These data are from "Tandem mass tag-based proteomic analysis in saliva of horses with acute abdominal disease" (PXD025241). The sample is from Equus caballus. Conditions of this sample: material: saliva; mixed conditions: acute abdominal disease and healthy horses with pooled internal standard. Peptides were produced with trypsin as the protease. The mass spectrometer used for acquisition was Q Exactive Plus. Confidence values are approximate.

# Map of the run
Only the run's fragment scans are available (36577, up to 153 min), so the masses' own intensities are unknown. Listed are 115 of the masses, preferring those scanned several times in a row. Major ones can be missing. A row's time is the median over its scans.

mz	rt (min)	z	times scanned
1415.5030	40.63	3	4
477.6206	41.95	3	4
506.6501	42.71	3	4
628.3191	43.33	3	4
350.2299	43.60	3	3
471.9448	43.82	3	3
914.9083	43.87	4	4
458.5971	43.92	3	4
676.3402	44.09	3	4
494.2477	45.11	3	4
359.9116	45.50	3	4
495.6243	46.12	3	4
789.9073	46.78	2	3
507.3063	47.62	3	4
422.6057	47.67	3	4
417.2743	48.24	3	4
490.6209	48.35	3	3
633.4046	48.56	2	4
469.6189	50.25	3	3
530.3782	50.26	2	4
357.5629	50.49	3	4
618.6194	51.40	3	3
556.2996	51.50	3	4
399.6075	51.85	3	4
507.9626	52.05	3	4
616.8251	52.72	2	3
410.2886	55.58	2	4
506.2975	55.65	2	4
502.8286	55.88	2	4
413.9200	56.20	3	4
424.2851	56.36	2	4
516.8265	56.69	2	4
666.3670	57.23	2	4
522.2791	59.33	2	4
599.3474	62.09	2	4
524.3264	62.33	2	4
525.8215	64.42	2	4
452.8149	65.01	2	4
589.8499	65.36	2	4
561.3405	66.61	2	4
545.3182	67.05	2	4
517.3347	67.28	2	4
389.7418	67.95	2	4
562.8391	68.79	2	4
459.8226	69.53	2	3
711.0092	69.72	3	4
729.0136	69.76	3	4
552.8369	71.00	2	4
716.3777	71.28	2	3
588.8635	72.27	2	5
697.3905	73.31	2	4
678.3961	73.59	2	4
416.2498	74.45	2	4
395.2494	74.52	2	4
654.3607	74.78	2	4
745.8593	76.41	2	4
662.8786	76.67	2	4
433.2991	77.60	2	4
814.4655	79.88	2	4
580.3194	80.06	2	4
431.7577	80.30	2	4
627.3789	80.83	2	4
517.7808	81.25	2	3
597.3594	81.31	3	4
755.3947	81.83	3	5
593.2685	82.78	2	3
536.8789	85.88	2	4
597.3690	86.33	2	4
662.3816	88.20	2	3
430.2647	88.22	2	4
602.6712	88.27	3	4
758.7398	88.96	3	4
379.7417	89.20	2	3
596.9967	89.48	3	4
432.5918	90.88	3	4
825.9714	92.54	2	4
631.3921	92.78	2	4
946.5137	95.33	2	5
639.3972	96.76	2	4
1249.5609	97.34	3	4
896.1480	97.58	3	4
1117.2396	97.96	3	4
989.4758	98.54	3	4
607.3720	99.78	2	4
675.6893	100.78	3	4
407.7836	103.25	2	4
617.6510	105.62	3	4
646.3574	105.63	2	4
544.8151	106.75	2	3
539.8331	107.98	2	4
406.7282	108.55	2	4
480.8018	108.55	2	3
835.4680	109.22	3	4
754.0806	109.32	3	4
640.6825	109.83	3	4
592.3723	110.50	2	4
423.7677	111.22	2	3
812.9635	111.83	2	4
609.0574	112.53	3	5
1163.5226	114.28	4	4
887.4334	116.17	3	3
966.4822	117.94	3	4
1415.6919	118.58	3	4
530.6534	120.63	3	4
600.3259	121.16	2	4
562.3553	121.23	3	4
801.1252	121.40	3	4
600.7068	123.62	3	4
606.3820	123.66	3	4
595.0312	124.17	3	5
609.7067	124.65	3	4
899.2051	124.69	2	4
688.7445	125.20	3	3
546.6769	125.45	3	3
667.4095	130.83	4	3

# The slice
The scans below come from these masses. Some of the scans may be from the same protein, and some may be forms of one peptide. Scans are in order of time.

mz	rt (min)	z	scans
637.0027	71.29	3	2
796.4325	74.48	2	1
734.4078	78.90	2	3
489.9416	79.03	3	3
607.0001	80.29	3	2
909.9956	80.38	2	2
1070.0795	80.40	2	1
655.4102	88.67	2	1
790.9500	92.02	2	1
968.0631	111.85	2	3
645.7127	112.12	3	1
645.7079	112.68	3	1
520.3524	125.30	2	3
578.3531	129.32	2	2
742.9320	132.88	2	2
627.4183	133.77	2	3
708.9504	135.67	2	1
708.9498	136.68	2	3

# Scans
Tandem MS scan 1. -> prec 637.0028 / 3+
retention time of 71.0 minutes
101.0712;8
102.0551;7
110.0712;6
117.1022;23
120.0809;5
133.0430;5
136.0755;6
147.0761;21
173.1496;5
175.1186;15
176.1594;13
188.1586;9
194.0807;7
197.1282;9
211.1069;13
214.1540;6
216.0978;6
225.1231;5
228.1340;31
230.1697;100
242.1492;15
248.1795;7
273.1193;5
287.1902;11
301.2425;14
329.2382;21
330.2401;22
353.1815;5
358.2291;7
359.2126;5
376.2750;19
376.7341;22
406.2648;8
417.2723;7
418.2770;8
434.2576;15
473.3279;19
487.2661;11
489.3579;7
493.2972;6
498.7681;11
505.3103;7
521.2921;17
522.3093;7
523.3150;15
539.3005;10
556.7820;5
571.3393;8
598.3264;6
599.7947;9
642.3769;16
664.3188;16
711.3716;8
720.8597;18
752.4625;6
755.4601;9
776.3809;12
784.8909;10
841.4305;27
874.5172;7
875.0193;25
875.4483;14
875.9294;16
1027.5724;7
Explained peaks: 101.0712 = Imm-Q; 102.0551 = Imm-E; 136.0755 = Imm-Y; 175.1186 = y_1; 211.1069 = b_2-NH3; 228.1340 = b_2; 230.1697 = intact tag; 376.7341 = y_4(2+); 498.7681 = y_6(2+); 599.7947 = y_8(2+); 664.3188 = y_9(2+); 720.8597 = y_10(2+); 752.4625 = y_4; 776.3809 = y_11-NH3(2+); 784.8909 = y_11(2+); 841.4305 = y_12(2+)
Ranked matches:
#1 VQLQLESDEDGK(tmt)YR - 99%
Protein: Lipid-binding serum glycoprotein N-terminal domain-containing protein (LOC111769984, A0A9L0SGN5)

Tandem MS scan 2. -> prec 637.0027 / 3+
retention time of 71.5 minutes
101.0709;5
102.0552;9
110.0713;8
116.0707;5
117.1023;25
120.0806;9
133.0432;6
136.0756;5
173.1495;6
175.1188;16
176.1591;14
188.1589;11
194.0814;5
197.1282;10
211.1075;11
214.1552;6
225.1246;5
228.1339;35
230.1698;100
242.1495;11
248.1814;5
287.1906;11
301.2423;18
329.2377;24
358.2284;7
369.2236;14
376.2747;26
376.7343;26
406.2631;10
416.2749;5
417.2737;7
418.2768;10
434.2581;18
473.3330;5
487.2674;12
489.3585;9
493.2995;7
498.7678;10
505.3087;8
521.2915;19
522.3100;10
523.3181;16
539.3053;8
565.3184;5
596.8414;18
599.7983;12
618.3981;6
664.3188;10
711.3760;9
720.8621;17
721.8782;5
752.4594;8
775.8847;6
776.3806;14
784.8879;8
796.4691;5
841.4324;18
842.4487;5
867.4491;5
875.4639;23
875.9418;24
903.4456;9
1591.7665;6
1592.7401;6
Same precursor as scan 1. The peaks in common include scan 1's y_4, y_4(2+), y_6(2+), y_8(2+), y_9(2+), y_10(2+), y_11(2+) and y_12(2+).
Explained peaks: 101.0709 = Imm-Q; 102.0552 = Imm-E; 136.0756 = Imm-Y; 175.1188 = y_1; 211.1075 = b_2-NH3; 228.1339 = b_2; 230.1698 = intact tag; 376.7343 = y_4(2+); 498.7678 = y_6(2+); 599.7983 = y_8(2+); 664.3188 = y_9(2+); 720.8621 = y_10(2+); 752.4594 = y_4; 775.8847 = y_11-H2O(2+); 776.3806 = y_11-NH3(2+); 784.8879 = y_11(2+); 841.4324 = y_12(2+)
Ranked matches:
#1 VQLQLESDEDGK(tmt)YR - 99%
Protein: Lipid-binding serum glycoprotein N-terminal domain-containing protein (LOC111769984, A0A9L0SGN5)

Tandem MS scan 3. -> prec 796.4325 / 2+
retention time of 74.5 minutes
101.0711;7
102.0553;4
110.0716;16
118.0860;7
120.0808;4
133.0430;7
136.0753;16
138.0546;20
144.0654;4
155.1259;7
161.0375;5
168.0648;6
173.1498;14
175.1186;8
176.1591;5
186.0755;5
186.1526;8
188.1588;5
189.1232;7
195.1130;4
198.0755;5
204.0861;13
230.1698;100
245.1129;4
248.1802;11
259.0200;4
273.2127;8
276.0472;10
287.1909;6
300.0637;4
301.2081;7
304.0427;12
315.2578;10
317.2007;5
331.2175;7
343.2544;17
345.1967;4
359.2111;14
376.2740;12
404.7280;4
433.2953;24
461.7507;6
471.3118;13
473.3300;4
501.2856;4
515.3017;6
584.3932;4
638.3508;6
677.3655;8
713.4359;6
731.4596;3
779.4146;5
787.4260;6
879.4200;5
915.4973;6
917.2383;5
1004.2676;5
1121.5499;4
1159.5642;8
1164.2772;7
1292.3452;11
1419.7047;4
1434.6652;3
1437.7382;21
Explained peaks: 101.0711 = Imm-Q; 102.0553 = Imm-E; 230.1698 = intact tag; 315.2578 = a_1; 343.2544 = b_1; 376.2740 = y_1; 433.2953 = y_2; 471.3118 = b_2; 584.3932 = b_3; 677.3655 = y_4; 713.4359 = b_4; 787.4260 = parent-H2O(2+); 879.4200 = y_6; 915.4973 = b_6; 1121.5499 = y_8; 1159.5642 = b_8
Ranked matches:
#1 (tmt)-LQLESDEDGK(tmt) - 99%
Protein: Lipid-binding serum glycoprotein N-terminal domain-containing protein (LOC111769984, A0A9L0SGN5)

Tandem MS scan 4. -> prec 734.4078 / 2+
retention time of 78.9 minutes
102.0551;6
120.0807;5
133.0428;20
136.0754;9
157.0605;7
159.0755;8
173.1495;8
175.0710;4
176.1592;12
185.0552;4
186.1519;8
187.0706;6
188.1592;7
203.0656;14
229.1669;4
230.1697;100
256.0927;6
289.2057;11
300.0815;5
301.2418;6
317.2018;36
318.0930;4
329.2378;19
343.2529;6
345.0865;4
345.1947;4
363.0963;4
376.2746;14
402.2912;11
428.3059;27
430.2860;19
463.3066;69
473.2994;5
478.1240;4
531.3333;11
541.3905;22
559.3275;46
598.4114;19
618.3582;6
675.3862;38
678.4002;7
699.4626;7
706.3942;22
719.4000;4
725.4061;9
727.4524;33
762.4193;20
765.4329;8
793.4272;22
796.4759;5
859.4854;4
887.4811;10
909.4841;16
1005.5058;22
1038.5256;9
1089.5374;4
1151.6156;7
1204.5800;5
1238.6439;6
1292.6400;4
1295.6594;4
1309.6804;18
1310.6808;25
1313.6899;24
Explained peaks: 102.0551 = Imm-E; 120.0807 = Imm-F; 175.0710 = internal DS-CO; 185.0552 = internal DS-H2O; 203.0656 = internal DS; 230.1697 = intact tag; 289.2057 = a_1; 317.2018 = b_1; 376.2746 = y_1; 402.2912 = a_2; 430.2860 = b_2; 463.3066 = y_2; 531.3333 = a_3; 559.3275 = b_3; 675.3862 = y_4; 678.4002 = a_4; 706.3942 = b_4; 725.4061 = parent-H2O(2+); 762.4193 = y_5; 765.4329 = a_5; 793.4272 = b_5; 909.4841 = y_6; 1005.5058 = b_7; 1038.5256 = y_7; 1151.6156 = y_8
Ranked matches:
#1 (tmt)-SLEFSPDSK(tmt) - 99%
Protein: Lipid-binding serum glycoprotein N-terminal domain-containing protein (LOC111769984, A0A9L0SGN5)

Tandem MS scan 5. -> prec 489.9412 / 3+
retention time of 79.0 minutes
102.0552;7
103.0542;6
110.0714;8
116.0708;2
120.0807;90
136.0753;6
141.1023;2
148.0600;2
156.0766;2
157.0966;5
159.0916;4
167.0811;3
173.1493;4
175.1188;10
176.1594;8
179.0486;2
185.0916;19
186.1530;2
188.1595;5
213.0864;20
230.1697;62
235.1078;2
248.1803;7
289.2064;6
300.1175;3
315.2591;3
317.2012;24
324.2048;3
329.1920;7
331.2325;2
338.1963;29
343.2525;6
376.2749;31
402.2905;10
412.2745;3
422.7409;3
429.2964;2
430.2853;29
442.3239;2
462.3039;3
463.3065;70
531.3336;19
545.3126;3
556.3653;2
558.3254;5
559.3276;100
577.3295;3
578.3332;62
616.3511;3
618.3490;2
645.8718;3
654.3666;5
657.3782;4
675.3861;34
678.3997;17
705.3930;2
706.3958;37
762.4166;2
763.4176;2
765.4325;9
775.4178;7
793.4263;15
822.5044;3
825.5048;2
Same neutral mass as scan 4, at another charge and at about the same time. Shared peaks include scan 4's b_2, b_3, b_4, b_5, y_1, y_2, y_4 and y_5.
Explained peaks: 102.0552 = Imm-E; 120.0807 = Imm-F; 157.0966 = internal SP-CO; 167.0811 = internal SP-H2O; 185.0916 = internal SP; 213.0864 = internal PD; 230.1697 = intact tag; 235.1078 = internal FS; 289.2064 = a_1; 300.1175 = internal SPD; 317.2012 = b_1; 329.1920 = y_4-H2O(2+); 338.1963 = y_4(2+); 376.2749 = y_1; 402.2905 = a_2; 412.2745 = b_2-H2O; 430.2853 = b_2; 463.3065 = y_2; 531.3336 = a_3; 559.3276 = b_3; 578.3332 = y_3; 657.3782 = y_4-H2O; 675.3861 = y_4; 678.3997 = a_4; 706.3958 = b_4; 762.4166 = y_5; 765.4325 = a_5; 775.4178 = b_5-H2O; 793.4263 = b_5
Ranked matches:
#1 (tmt)-SLEFSPDSK(tmt) - 99%
Protein: Lipid-binding serum glycoprotein N-terminal domain-containing protein (LOC111769984, A0A9L0SGN5)

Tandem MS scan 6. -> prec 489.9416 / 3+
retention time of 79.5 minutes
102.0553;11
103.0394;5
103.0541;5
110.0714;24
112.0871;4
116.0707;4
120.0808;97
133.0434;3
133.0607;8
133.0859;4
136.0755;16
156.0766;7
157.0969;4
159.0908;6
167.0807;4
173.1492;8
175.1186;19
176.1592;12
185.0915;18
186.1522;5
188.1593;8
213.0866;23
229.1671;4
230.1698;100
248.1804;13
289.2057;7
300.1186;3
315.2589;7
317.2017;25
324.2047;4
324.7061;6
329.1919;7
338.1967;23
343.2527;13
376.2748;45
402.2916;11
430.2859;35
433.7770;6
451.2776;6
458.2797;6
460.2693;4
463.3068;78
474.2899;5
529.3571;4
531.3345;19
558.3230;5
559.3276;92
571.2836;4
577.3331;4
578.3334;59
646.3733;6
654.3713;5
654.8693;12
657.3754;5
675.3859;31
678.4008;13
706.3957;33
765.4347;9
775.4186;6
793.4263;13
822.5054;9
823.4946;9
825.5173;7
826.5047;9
Same precursor as scan 5. Recurring here: scan 5's b_3, b_4, b_5, y_1, y_2, y_3, y_4 and y_4(2+).
Explained peaks: 102.0553 = Imm-E; 120.0808 = Imm-F; 157.0969 = internal SP-CO; 167.0807 = internal SP-H2O; 185.0915 = internal SP; 213.0866 = internal PD; 230.1698 = intact tag; 289.2057 = a_1; 300.1186 = internal SPD; 317.2017 = b_1; 329.1919 = y_4-H2O(2+); 338.1967 = y_4(2+); 376.2748 = y_1; 402.2916 = a_2; 430.2859 = b_2; 463.3068 = y_2; 531.3345 = a_3; 559.3276 = b_3; 578.3334 = y_3; 657.3754 = y_4-H2O; 675.3859 = y_4; 678.4008 = a_4; 706.3957 = b_4; 765.4347 = a_5; 775.4186 = b_5-H2O; 793.4263 = b_5
Ranked matches:
#1 (tmt)-SLEFSPDSK(tmt) - 99%
Protein: Lipid-binding serum glycoprotein N-terminal domain-containing protein (LOC111769984, A0A9L0SGN5)

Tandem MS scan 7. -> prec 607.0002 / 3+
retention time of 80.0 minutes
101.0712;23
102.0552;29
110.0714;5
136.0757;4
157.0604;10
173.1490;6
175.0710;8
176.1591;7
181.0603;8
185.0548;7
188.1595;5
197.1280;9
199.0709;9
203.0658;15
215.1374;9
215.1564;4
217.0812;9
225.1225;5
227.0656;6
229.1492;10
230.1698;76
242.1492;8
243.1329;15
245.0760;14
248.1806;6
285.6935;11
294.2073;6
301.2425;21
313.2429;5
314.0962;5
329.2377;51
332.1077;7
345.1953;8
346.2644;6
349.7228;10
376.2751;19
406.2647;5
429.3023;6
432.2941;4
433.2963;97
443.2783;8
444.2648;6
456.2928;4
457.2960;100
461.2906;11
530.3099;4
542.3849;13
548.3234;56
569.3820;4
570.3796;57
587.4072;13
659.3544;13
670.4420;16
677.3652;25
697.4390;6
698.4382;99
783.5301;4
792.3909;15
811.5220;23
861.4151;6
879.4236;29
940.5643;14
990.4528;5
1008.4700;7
Relative to scan 3, this peptide measures about 227.13 Da heavier. Shared peaks include that scan's y_1, y_2, y_4 and y_6. Moved by the same mass: that scan's b_1 to 570.3796 (b_3 here), b_2 to 698.4382 (b_4 here), b_3 to 811.5220 (b_5 here), b_4 to 940.5643 (b_6 here).
Explained peaks: 101.0712 = Imm-Q; 102.0552 = Imm-E; 175.0710 = internal SD-CO; 185.0548 = internal SD-H2O; 199.0709 = internal ES-H2O; 203.0658 = internal SD; 215.1374 = internal LE-CO; 217.0812 = internal ES; 225.1225 = internal LE-H2O; 227.0656 = internal DE-H2O; 230.1698 = intact tag; 242.1492 = internal QL; 243.1329 = internal LE; 245.0760 = internal DE; 301.2425 = a_1; 314.0962 = internal ESD-H2O; 329.2377 = b_1; 332.1077 = internal ESD; 376.2751 = y_1; 429.3023 = a_2; 433.2963 = y_2; 457.2960 = b_2; 530.3099 = y_3-H2O; 542.3849 = a_3; 548.3234 = y_3; 570.3796 = b_3; 659.3544 = y_4-H2O; 670.4420 = a_4; 677.3652 = y_4; 698.4382 = b_4; 783.5301 = a_5; 792.3909 = y_5; 811.5220 = b_5; 861.4151 = y_6-H2O; 879.4236 = y_6; 940.5643 = b_6; 990.4528 = y_7-H2O; 1008.4700 = y_7
Ranked matches:
#1 (tmt)-VQLQLESDEDGK(tmt) - 99%
Protein: Lipid-binding serum glycoprotein N-terminal domain-containing protein (LOC111769984, A0A9L0SGN5)

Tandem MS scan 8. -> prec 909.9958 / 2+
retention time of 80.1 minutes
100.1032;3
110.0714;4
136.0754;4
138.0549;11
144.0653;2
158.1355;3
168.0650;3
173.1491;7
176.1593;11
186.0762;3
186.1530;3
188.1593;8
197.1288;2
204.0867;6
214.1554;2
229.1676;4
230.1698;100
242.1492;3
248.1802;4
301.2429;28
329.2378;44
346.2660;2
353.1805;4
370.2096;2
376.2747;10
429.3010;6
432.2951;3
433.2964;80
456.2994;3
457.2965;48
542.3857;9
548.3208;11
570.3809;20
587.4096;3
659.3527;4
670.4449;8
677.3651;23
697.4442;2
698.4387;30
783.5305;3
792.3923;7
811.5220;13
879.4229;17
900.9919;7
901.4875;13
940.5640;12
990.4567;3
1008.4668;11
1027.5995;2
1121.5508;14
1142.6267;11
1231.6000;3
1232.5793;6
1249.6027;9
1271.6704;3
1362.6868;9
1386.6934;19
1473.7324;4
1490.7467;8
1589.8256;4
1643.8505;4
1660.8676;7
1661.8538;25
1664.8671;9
The same neutral mass as scan 7, at another charge and at about the same time. Recurring here: that scan's b_6, y_1, y_2, y_3, y_4, y_5, y_6 and y_7.
Explained peaks: 214.1554 = internal QL-CO; 230.1698 = intact tag; 242.1492 = internal QL; 301.2429 = a_1; 329.2378 = b_1; 370.2096 = internal QLQ; 376.2747 = y_1; 429.3010 = a_2; 433.2964 = y_2; 457.2965 = b_2; 542.3857 = a_3; 548.3208 = y_3; 570.3809 = b_3; 659.3527 = y_4-H2O; 670.4449 = a_4; 677.3651 = y_4; 698.4387 = b_4; 783.5305 = a_5; 792.3923 = y_5; 811.5220 = b_5; 879.4229 = y_6; 900.9919 = parent-H2O(2+); 901.4875 = parent-NH3(2+); 940.5640 = b_6; 990.4567 = y_7-H2O; 1008.4668 = y_7; 1027.5995 = b_7; 1121.5508 = y_8; 1142.6267 = b_8; 1231.6000 = y_9-H2O; 1232.5793 = y_9-NH3; 1249.6027 = y_9; 1271.6704 = b_9; 1362.6868 = y_10; 1386.6934 = b_10; 1473.7324 = y_11-NH3; 1490.7467 = y_11
Ranked matches:
#1 (tmt)-VQLQLESDEDGK(tmt) - 99%
Protein: Lipid-binding serum glycoprotein N-terminal domain-containing protein (LOC111769984, A0A9L0SGN5)

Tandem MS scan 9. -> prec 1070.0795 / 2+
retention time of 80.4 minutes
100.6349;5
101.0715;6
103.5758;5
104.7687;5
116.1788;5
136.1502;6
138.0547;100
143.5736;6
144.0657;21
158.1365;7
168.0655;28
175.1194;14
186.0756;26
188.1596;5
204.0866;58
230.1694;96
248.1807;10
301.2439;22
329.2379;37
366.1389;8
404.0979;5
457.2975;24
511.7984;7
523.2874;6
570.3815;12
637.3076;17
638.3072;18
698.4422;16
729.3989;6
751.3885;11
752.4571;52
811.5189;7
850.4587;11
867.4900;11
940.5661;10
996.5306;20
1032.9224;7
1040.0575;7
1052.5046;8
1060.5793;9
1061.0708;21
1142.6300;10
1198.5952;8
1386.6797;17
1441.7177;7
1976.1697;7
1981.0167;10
Explained peaks: 101.0715 = Imm-Q; 175.1194 = y_1; 230.1694 = intact tag; 301.2439 = a_1; 329.2379 = b_1; 457.2975 = b_2; 570.3815 = b_3; 698.4422 = b_4; 752.4571 = y_4; 811.5189 = b_5; 850.4587 = y_5-NH3; 867.4900 = y_5; 940.5661 = b_6; 996.5306 = y_6; 1060.5793 = parent-H2O(2+); 1061.0708 = parent-NH3(2+); 1142.6300 = b_8; 1198.5952 = y_8; 1386.6797 = b_10
Ranked matches:
#1 (tmt)-VQLQLESDEDGK(tmt)YR via the M+1 peak - 99%
Protein: Lipid-binding serum glycoprotein N-terminal domain-containing protein (LOC111769984, A0A9L0SGN5)

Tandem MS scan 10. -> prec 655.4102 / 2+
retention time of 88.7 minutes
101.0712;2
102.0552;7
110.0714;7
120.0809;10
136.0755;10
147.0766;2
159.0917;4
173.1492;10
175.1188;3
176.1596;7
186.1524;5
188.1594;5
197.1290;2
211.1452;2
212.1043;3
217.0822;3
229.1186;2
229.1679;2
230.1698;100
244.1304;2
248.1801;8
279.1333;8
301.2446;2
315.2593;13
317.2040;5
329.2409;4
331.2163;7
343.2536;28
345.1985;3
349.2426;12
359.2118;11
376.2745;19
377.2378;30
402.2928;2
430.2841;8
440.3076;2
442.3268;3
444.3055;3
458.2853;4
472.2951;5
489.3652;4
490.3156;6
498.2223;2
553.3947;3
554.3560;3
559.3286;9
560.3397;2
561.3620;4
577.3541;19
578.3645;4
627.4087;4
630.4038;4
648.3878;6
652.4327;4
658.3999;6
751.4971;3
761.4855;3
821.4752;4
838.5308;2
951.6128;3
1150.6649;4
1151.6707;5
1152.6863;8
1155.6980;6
Explained peaks: 102.0552 = Imm-E; 136.0755 = Imm-Y; 230.1698 = intact tag; 331.2163 = a_1; 359.2118 = b_1; 376.2745 = y_1; 444.3055 = a_2; 472.2951 = b_2; 489.3652 = y_2; 559.3286 = b_3; 630.4038 = a_4; 652.4327 = y_3; 658.3999 = b_4; 751.4971 = y_4; 821.4752 = b_5; 838.5308 = y_5; 951.6128 = y_6
Ranked matches:
#1 (tmt)-ELSVYLK(tmt) - 99%
Protein: Lipid-binding serum glycoprotein N-terminal domain-containing protein (LOC111769984, A0A9L0SGN5)

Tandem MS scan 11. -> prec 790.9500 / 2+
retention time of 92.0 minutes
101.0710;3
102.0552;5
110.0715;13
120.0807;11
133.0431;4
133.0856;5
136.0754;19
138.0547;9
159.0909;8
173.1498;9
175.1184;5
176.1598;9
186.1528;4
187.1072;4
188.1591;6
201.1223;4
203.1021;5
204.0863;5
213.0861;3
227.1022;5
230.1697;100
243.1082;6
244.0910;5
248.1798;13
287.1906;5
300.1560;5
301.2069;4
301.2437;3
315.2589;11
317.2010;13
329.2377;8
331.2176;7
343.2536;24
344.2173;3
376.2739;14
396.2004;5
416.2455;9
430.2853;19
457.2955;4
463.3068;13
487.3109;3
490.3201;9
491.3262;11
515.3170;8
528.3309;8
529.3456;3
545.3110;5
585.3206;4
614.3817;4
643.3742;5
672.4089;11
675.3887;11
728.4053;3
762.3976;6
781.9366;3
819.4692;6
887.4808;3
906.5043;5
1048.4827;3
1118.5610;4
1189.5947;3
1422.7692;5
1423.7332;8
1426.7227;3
Against scan 6, the neutral mass is about 113.08 Da heavier. Recurring here: scan 6's y_1, y_2 and y_4. Moved by the same mass: that scan's b_1 to 430.2853 (b_2 here), b_3 to 672.4089 (b_4 here), b_4 to 819.4692 (b_5 here), b_5 to 906.5043 (b_6 here).
Explained peaks: 102.0552 = Imm-E; 120.0807 = Imm-F; 230.1697 = intact tag; 315.2589 = a_1; 343.2536 = b_1; 376.2739 = y_1; 430.2853 = b_2; 463.3068 = y_2; 672.4089 = b_4; 675.3887 = y_4; 781.9366 = parent-H2O(2+); 819.4692 = b_5; 906.5043 = b_6
Ranked matches:
#1 (tmt)-LSLEFSPDSK(tmt) - 99%
Protein: Lipid-binding serum glycoprotein N-terminal domain-containing protein (LOC111769984, A0A9L0SGN5)

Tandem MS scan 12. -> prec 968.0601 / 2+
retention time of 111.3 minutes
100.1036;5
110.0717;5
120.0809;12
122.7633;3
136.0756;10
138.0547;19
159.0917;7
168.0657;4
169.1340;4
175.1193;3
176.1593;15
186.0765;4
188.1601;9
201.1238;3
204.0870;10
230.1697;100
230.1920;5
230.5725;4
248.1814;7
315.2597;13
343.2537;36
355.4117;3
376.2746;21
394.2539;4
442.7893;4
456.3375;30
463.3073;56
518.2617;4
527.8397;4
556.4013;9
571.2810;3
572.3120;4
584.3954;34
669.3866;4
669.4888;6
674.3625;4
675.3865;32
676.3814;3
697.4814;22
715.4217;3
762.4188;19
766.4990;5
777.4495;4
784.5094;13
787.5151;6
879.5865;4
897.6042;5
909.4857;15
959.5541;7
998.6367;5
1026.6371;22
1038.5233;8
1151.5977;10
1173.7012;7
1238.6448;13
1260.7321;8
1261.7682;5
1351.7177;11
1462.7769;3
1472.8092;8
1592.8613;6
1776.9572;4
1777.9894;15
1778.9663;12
Compared with scan 11, the neutral mass is about 354.22 Da heavier. Recurring here: scan 11's b_1, y_1, y_2 and y_4. Shifted by that mass: scan 11's b_2 to 784.5094 (b_5 here), b_4 to 1026.6371 (b_7 here), b_5 to 1173.7012 (b_8 here), b_6 to 1260.7321 (b_9 here).
Explained peaks: 120.0809 = Imm-F; 201.1238 = internal LS; 230.1697 = intact tag; 315.2597 = a_1; 343.2537 = b_1; 376.2746 = y_1; 456.3375 = b_2; 463.3073 = y_2; 556.4013 = a_3; 584.3954 = b_3; 669.4888 = a_4; 675.3865 = y_4; 697.4814 = b_4; 762.4188 = y_5; 766.4990 = b_5-H2O; 784.5094 = b_5; 879.5865 = b_6-H2O; 897.6042 = b_6; 909.4857 = y_6; 959.5541 = parent-NH3(2+); 998.6367 = a_7; 1026.6371 = b_7; 1038.5233 = y_7; 1151.5977 = y_8; 1173.7012 = b_8; 1238.6448 = y_9; 1260.7321 = b_9; 1351.7177 = y_10; 1462.7769 = y_11-NH3; 1472.8092 = b_11; 1592.8613 = y_12
Ranked matches:
#1 (tmt)-LLQLSLEFSPDSK(tmt) - 99%
Protein: Lipid-binding serum glycoprotein N-terminal domain-containing protein (LOC111769984, A0A9L0SGN5)

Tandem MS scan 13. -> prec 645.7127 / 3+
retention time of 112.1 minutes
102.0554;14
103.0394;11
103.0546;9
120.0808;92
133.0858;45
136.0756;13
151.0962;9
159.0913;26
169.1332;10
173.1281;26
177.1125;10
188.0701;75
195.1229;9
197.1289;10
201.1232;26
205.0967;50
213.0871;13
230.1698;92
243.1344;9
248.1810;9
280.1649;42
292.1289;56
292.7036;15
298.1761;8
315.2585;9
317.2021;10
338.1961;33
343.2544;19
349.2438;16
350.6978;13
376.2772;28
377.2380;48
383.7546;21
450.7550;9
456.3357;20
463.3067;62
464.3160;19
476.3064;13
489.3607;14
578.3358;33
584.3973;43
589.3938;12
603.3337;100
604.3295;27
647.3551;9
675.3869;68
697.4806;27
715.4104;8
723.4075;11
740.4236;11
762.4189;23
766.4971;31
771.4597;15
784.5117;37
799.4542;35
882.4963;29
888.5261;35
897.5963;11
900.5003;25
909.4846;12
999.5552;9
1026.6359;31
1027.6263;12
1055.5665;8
Same neutral mass as scan 12, at another charge. The peaks in common include scan 12's b_5, b_6, b_7, y_1, y_2, y_4, y_5 and y_6.
Explained peaks: 102.0554 = Imm-E; 120.0808 = Imm-F; 230.1698 = intact tag; 315.2585 = a_1; 338.1961 = y_4(2+); 343.2544 = b_1; 376.2772 = y_1; 456.3357 = b_2; 463.3067 = y_2; 578.3358 = y_3; 584.3973 = b_3; 675.3869 = y_4; 697.4806 = b_4; 762.4189 = y_5; 766.4971 = b_5-H2O; 784.5117 = b_5; 897.5963 = b_6; 909.4846 = y_6; 1026.6359 = b_7
Ranked matches:
#1 (tmt)-LLQLSLEFSPDSK(tmt) - 99%
Protein: Lipid-binding serum glycoprotein N-terminal domain-containing protein (LOC111769984, A0A9L0SGN5)

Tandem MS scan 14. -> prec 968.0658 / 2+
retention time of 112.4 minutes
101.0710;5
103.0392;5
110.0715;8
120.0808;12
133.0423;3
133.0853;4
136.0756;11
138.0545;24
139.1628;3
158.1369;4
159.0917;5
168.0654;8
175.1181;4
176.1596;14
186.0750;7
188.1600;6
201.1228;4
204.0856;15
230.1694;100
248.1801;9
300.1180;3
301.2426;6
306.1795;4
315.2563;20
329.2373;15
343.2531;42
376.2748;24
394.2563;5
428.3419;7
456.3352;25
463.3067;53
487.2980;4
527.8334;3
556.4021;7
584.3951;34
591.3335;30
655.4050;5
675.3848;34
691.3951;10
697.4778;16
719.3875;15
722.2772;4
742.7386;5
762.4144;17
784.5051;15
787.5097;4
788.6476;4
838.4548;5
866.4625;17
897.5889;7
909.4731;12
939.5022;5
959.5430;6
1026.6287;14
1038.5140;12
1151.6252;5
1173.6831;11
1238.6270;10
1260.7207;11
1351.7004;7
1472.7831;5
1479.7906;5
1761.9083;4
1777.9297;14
The same neutral mass as scan 13, in a different charge state and at about the same time. The peaks in common include that scan's b_5, b_6, b_7, y_1, y_2, y_4, y_5 and y_6.
Explained peaks: 101.0710 = Imm-Q; 120.0808 = Imm-F; 201.1228 = internal LS; 230.1694 = intact tag; 300.1180 = internal SPD; 315.2563 = a_1; 343.2531 = b_1; 376.2748 = y_1; 428.3419 = a_2; 456.3352 = b_2; 463.3067 = y_2; 556.4021 = a_3; 584.3951 = b_3; 675.3848 = y_4; 697.4778 = b_4; 762.4144 = y_5; 784.5051 = b_5; 897.5889 = b_6; 909.4731 = y_6; 959.5430 = parent-NH3(2+); 1026.6287 = b_7; 1038.5140 = y_7; 1151.6252 = y_8; 1173.6831 = b_8; 1238.6270 = y_9; 1260.7207 = b_9; 1351.7004 = y_10; 1472.7831 = b_11; 1479.7906 = y_11
Ranked matches:
#1 (tmt)-LLQLSLEFSPDSK(tmt) - 99%
Protein: Lipid-binding serum glycoprotein N-terminal domain-containing protein (LOC111769984, A0A9L0SGN5)

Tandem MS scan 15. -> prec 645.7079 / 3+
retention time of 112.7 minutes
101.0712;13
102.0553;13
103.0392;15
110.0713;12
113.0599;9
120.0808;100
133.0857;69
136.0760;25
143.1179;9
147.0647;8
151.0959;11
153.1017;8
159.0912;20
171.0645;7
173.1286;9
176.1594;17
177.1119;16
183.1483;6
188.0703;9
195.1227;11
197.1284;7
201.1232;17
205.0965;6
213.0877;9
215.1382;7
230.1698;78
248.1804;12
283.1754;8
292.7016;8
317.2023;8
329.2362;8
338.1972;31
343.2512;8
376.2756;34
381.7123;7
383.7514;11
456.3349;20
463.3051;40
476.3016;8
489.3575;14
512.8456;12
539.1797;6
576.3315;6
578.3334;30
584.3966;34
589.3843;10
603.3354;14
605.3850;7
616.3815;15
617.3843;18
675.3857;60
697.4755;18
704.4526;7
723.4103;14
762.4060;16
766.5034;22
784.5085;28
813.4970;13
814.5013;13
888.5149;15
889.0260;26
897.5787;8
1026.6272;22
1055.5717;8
Same neutral mass as scan 12, at another charge. The peaks in common include that scan's b_3, b_4, b_5, b_7, y_1, y_2, y_4 and y_5.
Explained peaks: 101.0712 = Imm-Q; 102.0553 = Imm-E; 120.0808 = Imm-F; 173.1286 = internal LS-CO; 201.1232 = internal LS; 213.0877 = internal PD; 230.1698 = intact tag; 338.1972 = y_4(2+); 343.2512 = b_1; 376.2756 = y_1; 381.7123 = y_5(2+); 456.3349 = b_2; 463.3051 = y_2; 578.3334 = y_3; 584.3966 = b_3; 675.3857 = y_4; 697.4755 = b_4; 762.4060 = y_5; 766.5034 = b_5-H2O; 784.5085 = b_5; 897.5787 = b_6; 1026.6272 = b_7
Ranked matches:
#1 (tmt)-LLQLSLEFSPDSK(tmt) - 90%
Protein: Lipid-binding serum glycoprotein N-terminal domain-containing protein (LOC111769984, A0A9L0SGN5)

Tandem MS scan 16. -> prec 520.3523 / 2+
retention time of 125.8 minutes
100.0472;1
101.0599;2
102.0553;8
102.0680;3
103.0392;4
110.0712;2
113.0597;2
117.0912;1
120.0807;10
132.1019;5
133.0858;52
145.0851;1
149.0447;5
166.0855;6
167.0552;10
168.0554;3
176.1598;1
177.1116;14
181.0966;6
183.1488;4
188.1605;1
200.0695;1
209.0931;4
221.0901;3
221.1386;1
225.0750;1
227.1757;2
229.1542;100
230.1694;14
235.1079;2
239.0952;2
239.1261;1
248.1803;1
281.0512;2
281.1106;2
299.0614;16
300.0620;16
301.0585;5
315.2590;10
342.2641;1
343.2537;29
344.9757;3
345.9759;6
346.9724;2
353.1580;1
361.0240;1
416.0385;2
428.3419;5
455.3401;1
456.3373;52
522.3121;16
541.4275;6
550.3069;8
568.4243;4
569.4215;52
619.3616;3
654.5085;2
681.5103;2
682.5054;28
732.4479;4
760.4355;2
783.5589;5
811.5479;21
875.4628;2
Explained peaks: 102.0553 = Imm-E; 132.1019 = y_1; 227.1757 = internal LI; 229.1542 = y_2; 230.1694 = intact tag; 315.2590 = a_1; 343.2537 = b_1; 428.3419 = a_2; 456.3373 = b_2; 541.4275 = a_3; 569.4215 = b_3; 654.5085 = a_4; 682.5054 = b_4; 811.5479 = b_5
Ranked matches:
#1 (tmt)-LLILEPL - 95%
Protein: Lipid-binding serum glycoprotein N-terminal domain-containing protein (LOC111769984, A0A9L0SGN5) (or a close relative)

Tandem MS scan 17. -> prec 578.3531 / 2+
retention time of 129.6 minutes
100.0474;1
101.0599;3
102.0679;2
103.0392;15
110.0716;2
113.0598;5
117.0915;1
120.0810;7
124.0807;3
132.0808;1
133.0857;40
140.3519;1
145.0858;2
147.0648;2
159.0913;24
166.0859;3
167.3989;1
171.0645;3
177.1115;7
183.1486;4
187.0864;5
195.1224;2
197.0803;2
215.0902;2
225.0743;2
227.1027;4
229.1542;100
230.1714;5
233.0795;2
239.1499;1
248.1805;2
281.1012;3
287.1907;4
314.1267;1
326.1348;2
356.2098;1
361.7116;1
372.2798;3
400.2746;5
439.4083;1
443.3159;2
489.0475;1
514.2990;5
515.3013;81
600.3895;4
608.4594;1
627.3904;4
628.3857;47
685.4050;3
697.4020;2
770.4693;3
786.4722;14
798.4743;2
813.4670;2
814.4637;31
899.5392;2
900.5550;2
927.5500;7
Explained peaks: 159.0913 = Imm-W; 229.1542 = y_2; 230.1714 = intact tag; 287.1907 = b_1; 372.2798 = a_2; 400.2746 = b_2; 515.3013 = b_3; 600.3895 = a_4; 628.3857 = b_4; 786.4722 = a_5; 814.4637 = b_5; 927.5500 = b_6
Ranked matches:
#1 (tmt)-GIDIWIPL - 95%
Protein: Lipid-binding serum glycoprotein N-terminal domain-containing protein (LOC111769984, A0A9L0SGN5)

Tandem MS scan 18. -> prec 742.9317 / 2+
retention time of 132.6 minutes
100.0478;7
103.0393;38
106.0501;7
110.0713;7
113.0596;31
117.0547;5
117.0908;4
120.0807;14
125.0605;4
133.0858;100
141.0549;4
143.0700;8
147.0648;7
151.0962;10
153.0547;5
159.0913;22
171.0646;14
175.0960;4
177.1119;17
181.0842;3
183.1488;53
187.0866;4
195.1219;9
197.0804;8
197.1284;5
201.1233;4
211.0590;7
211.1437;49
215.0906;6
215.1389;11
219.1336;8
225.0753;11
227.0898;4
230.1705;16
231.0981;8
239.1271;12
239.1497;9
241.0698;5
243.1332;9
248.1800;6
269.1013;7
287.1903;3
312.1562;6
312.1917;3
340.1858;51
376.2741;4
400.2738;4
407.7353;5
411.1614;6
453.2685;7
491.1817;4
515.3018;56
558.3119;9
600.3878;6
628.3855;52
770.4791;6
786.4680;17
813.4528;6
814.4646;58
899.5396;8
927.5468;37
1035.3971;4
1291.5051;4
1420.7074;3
Relative to scan 17, this peptide measures about 329.16 Da heavier. The peaks in common include that scan's b_1, b_2, b_3, b_4, b_5 and b_6. Moved by the same mass: that scan's y_2 to 558.3119 (y_5 here).
Explained peaks: 106.0501 = y_1; 159.0913 = Imm-W; 201.1233 = y_2-H2O; 219.1336 = y_2; 230.1705 = intact tag; 287.1903 = b_1; 340.1858 = internal PLE; 400.2738 = b_2; 453.2685 = internal IPLE; 515.3018 = b_3; 558.3119 = y_5; 600.3878 = a_4; 628.3855 = b_4; 786.4680 = a_5; 814.4646 = b_5; 927.5468 = b_6
Ranked matches:
#1 (tmt)-GIDIWIPLELS - 99%
Protein: Lipid-binding serum glycoprotein N-terminal domain-containing protein (LOC111769984, A0A9L0SGN5)

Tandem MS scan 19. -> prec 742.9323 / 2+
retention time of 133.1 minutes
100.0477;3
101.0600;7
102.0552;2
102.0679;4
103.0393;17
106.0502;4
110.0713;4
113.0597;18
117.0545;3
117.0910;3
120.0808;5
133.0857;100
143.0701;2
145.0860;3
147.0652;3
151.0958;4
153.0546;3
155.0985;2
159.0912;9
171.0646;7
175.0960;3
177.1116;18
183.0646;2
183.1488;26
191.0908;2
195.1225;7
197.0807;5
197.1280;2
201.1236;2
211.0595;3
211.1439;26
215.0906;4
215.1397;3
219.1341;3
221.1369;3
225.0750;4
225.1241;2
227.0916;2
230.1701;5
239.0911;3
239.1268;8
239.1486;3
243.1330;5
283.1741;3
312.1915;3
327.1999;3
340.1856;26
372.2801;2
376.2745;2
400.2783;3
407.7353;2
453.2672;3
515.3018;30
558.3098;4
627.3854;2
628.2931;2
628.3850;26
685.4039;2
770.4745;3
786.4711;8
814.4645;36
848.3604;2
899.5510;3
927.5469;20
Same precursor as scan 18. The peaks in common include that scan's b_2, b_3, b_4, b_5, b_6, y_1, y_2 and y_5.
Explained peaks: 102.0552 = Imm-E; 106.0502 = y_1; 159.0912 = Imm-W; 201.1236 = y_2-H2O; 219.1341 = y_2; 230.1701 = intact tag; 340.1856 = internal PLE; 372.2801 = a_2; 400.2783 = b_2; 453.2672 = internal IPLE; 515.3018 = b_3; 558.3098 = y_5; 628.3850 = b_4; 786.4711 = a_5; 814.4645 = b_5; 899.5510 = a_6; 927.5469 = b_6
Ranked matches:
#1 (tmt)-GIDIWIPLELS - 99%
Protein: Lipid-binding serum glycoprotein N-terminal domain-containing protein (LOC111769984, A0A9L0SGN5)

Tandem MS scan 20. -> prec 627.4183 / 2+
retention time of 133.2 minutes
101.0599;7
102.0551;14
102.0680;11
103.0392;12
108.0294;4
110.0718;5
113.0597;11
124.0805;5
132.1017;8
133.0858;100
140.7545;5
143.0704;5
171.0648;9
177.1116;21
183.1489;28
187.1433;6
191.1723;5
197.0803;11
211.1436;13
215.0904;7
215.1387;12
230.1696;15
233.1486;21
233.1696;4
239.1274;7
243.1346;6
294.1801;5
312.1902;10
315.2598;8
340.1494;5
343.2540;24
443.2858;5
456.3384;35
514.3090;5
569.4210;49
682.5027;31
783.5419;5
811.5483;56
Against scan 16, this peptide measures about 214.13 Da heavier. Shared peaks include that scan's b_1, b_2, b_3, b_4, b_5 and y_1. Shifted by that mass: that scan's y_2 to 443.2858 (y_4 here).
Explained peaks: 102.0551 = Imm-E; 132.1017 = y_1; 183.1489 = internal PL-CO; 211.1436 = internal PL; 215.1387 = y_2-H2O; 230.1696 = intact tag; 233.1486 = y_2; 243.1346 = internal LE; 294.1801 = internal PLT-H2O; 312.1902 = internal PLT; 315.2598 = a_1; 343.2540 = b_1; 443.2858 = y_4; 456.3384 = b_2; 569.4210 = b_3; 682.5027 = b_4; 811.5483 = b_5
Ranked matches:
#1 (tmt)-LLILEPLTL - 99%
Protein: Lipid-binding serum glycoprotein N-terminal domain-containing protein (LOC111769984, A0A9L0SGN5)

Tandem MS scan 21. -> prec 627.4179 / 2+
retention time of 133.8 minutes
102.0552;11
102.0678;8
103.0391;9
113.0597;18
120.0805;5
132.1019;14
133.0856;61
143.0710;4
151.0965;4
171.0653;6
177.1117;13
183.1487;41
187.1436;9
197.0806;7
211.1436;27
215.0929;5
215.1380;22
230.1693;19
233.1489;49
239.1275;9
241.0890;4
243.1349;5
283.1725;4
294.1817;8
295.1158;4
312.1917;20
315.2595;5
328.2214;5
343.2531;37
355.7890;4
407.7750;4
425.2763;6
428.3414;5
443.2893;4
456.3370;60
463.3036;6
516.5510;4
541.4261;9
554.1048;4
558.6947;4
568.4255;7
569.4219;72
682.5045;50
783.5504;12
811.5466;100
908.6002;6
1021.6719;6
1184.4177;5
Same precursor as scan 20. Shared peaks include scan 20's b_1, b_2, b_3, b_4, b_5, y_1, y_2 and y_4.
Explained peaks: 102.0552 = Imm-E; 132.1019 = y_1; 183.1487 = internal PL-CO; 211.1436 = internal PL; 215.1380 = y_2-H2O; 230.1693 = intact tag; 233.1489 = y_2; 243.1349 = internal LE; 294.1817 = internal PLT-H2O; 312.1917 = internal PLT; 315.2595 = a_1; 328.2214 = y_3-H2O; 343.2531 = b_1; 425.2763 = y_4-H2O; 428.3414 = a_2; 443.2893 = y_4; 456.3370 = b_2; 541.4261 = a_3; 569.4219 = b_3; 682.5045 = b_4; 783.5504 = a_5; 811.5466 = b_5; 908.6002 = b_6
Ranked matches:
#1 (tmt)-LLILEPLTL - 99%
Protein: Lipid-binding serum glycoprotein N-terminal domain-containing protein (LOC111769984, A0A9L0SGN5)

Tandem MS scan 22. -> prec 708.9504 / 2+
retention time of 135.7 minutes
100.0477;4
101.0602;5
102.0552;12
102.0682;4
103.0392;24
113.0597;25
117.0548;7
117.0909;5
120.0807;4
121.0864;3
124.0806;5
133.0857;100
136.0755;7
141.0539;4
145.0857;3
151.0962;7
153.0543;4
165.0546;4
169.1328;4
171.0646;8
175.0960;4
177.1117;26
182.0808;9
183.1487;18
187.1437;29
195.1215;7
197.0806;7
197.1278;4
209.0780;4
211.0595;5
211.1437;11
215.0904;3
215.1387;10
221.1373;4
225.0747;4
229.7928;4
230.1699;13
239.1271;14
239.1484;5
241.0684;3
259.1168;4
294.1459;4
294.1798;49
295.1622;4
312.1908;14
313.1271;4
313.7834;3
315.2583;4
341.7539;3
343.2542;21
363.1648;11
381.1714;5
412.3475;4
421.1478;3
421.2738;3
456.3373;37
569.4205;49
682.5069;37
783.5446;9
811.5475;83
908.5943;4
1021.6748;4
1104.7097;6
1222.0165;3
Compared with scan 20, the neutral mass is about 163.06 Da heavier. Shared peaks include that scan's b_1, b_2, b_3, b_4 and b_5. Shifted by that mass: that scan's y_1 to 295.1622 (y_2 here).
Explained peaks: 102.0552 = Imm-E; 136.0755 = Imm-Y; 182.0808 = y_1; 230.1699 = intact tag; 294.1798 = internal PLT-H2O; 295.1622 = y_2; 312.1908 = internal PLT; 315.2583 = a_1; 343.2542 = b_1; 456.3373 = b_2; 569.4205 = b_3; 682.5069 = b_4; 811.5475 = b_5; 908.5943 = b_6; 1021.6748 = b_7; 1104.7097 = b_8-H2O
Ranked matches:
#1 (tmt)-LLILEPLTLY - 99%
Protein: Lipid-binding serum glycoprotein N-terminal domain-containing protein (LOC111769984, A0A9L0SGN5)

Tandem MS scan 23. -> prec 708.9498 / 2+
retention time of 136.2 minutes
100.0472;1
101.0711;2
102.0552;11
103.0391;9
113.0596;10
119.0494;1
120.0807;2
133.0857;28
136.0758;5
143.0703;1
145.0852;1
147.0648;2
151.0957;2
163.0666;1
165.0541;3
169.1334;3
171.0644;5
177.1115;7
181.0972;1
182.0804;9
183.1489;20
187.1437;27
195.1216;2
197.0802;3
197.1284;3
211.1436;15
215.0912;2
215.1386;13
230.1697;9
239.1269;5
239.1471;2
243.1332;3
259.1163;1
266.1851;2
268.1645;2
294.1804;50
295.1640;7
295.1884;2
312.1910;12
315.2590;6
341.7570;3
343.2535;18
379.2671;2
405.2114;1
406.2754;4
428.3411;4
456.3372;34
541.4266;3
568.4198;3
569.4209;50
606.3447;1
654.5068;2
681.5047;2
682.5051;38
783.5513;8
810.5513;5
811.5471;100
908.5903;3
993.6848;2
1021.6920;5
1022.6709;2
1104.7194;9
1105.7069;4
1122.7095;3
Same precursor as scan 22. Shared peaks include scan 22's b_1, b_2, b_3, b_4, b_5, b_7, y_1 and y_2.
Explained peaks: 102.0552 = Imm-E; 136.0758 = Imm-Y; 182.0804 = y_1; 183.1489 = internal PL-CO; 187.1437 = internal LT-CO; 197.1284 = internal LT-H2O; 211.1436 = internal PL; 215.1386 = internal LT; 230.1697 = intact tag; 243.1332 = internal LE; 294.1804 = internal PLT-H2O; 295.1640 = y_2; 312.1910 = internal PLT; 315.2590 = a_1; 343.2535 = b_1; 428.3411 = a_2; 456.3372 = b_2; 541.4266 = a_3; 569.4209 = b_3; 606.3447 = y_5; 654.5068 = a_4; 682.5051 = b_4; 783.5513 = a_5; 811.5471 = b_5; 993.6848 = a_7; 1021.6920 = b_7; 1104.7194 = b_8-H2O
Ranked matches:
#1 (tmt)-LLILEPLTLY - 99%
Protein: Lipid-binding serum glycoprotein N-terminal domain-containing protein (LOC111769984, A0A9L0SGN5)

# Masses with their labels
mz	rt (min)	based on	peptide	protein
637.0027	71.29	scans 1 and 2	VQLQLESDEDGK(tmt)YR	Lipid-binding serum glycoprotein N-terminal domain-containing protein (A0A9L0SGN5)
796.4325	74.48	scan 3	(tmt)-LQLESDEDGK(tmt)	Lipid-binding serum glycoprotein N-terminal domain-containing protein (A0A9L0SGN5)
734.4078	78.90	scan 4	(tmt)-SLEFSPDSK(tmt)	Lipid-binding serum glycoprotein N-terminal domain-containing protein (A0A9L0SGN5)
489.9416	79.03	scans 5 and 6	(tmt)-SLEFSPDSK(tmt)	Lipid-binding serum glycoprotein N-terminal domain-containing protein (A0A9L0SGN5)
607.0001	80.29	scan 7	(tmt)-VQLQLESDEDGK(tmt)	Lipid-binding serum glycoprotein N-terminal domain-containing protein (A0A9L0SGN5)
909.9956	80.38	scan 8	(tmt)-VQLQLESDEDGK(tmt)	Lipid-binding serum glycoprotein N-terminal domain-containing protein (A0A9L0SGN5)
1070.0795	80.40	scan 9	(tmt)-VQLQLESDEDGK(tmt)YR via the M+1 peak	Lipid-binding serum glycoprotein N-terminal domain-containing protein (A0A9L0SGN5)
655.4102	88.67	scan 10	(tmt)-ELSVYLK(tmt)	Lipid-binding serum glycoprotein N-terminal domain-containing protein (A0A9L0SGN5)
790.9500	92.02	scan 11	(tmt)-LSLEFSPDSK(tmt)	Lipid-binding serum glycoprotein N-terminal domain-containing protein (A0A9L0SGN5)
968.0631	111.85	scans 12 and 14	(tmt)-LLQLSLEFSPDSK(tmt)	Lipid-binding serum glycoprotein N-terminal domain-containing protein (A0A9L0SGN5)
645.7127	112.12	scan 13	(tmt)-LLQLSLEFSPDSK(tmt)	Lipid-binding serum glycoprotein N-terminal domain-containing protein (A0A9L0SGN5)
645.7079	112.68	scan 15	(tmt)-LLQLSLEFSPDSK(tmt)	Lipid-binding serum glycoprotein N-terminal domain-containing protein (A0A9L0SGN5)
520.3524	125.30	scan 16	(tmt)-LLILEPL	Lipid-binding serum glycoprotein N-terminal domain-containing protein (A0A9L0SGN5) (or a close relative)
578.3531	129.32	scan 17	(tmt)-GIDIWIPL	Lipid-binding serum glycoprotein N-terminal domain-containing protein (A0A9L0SGN5)
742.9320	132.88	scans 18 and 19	(tmt)-GIDIWIPLELS	Lipid-binding serum glycoprotein N-terminal domain-containing protein (A0A9L0SGN5)
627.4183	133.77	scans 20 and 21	(tmt)-LLILEPLTL	Lipid-binding serum glycoprotein N-terminal domain-containing protein (A0A9L0SGN5)
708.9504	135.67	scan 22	(tmt)-LLILEPLTLY	Lipid-binding serum glycoprotein N-terminal domain-containing protein (A0A9L0SGN5)
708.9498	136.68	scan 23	(tmt)-LLILEPLTLY	Lipid-binding serum glycoprotein N-terminal domain-containing protein (A0A9L0SGN5)

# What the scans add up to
- Scans 1, 2, 3, 4, 5, 6, 7, 8, 9, 10, 11, 12, 13, 14, 15, 16, 17, 18, 19, 20, 21, 22 and 23: 12 peptides of Lipid-binding serum glycoprotein N-terminal domain-containing protein (LOC111769984, A0A9L0SGN5). These scans cover residues 154-191 and 198-211 of its 292 residues. 1 of the peptides could also come from a close relative.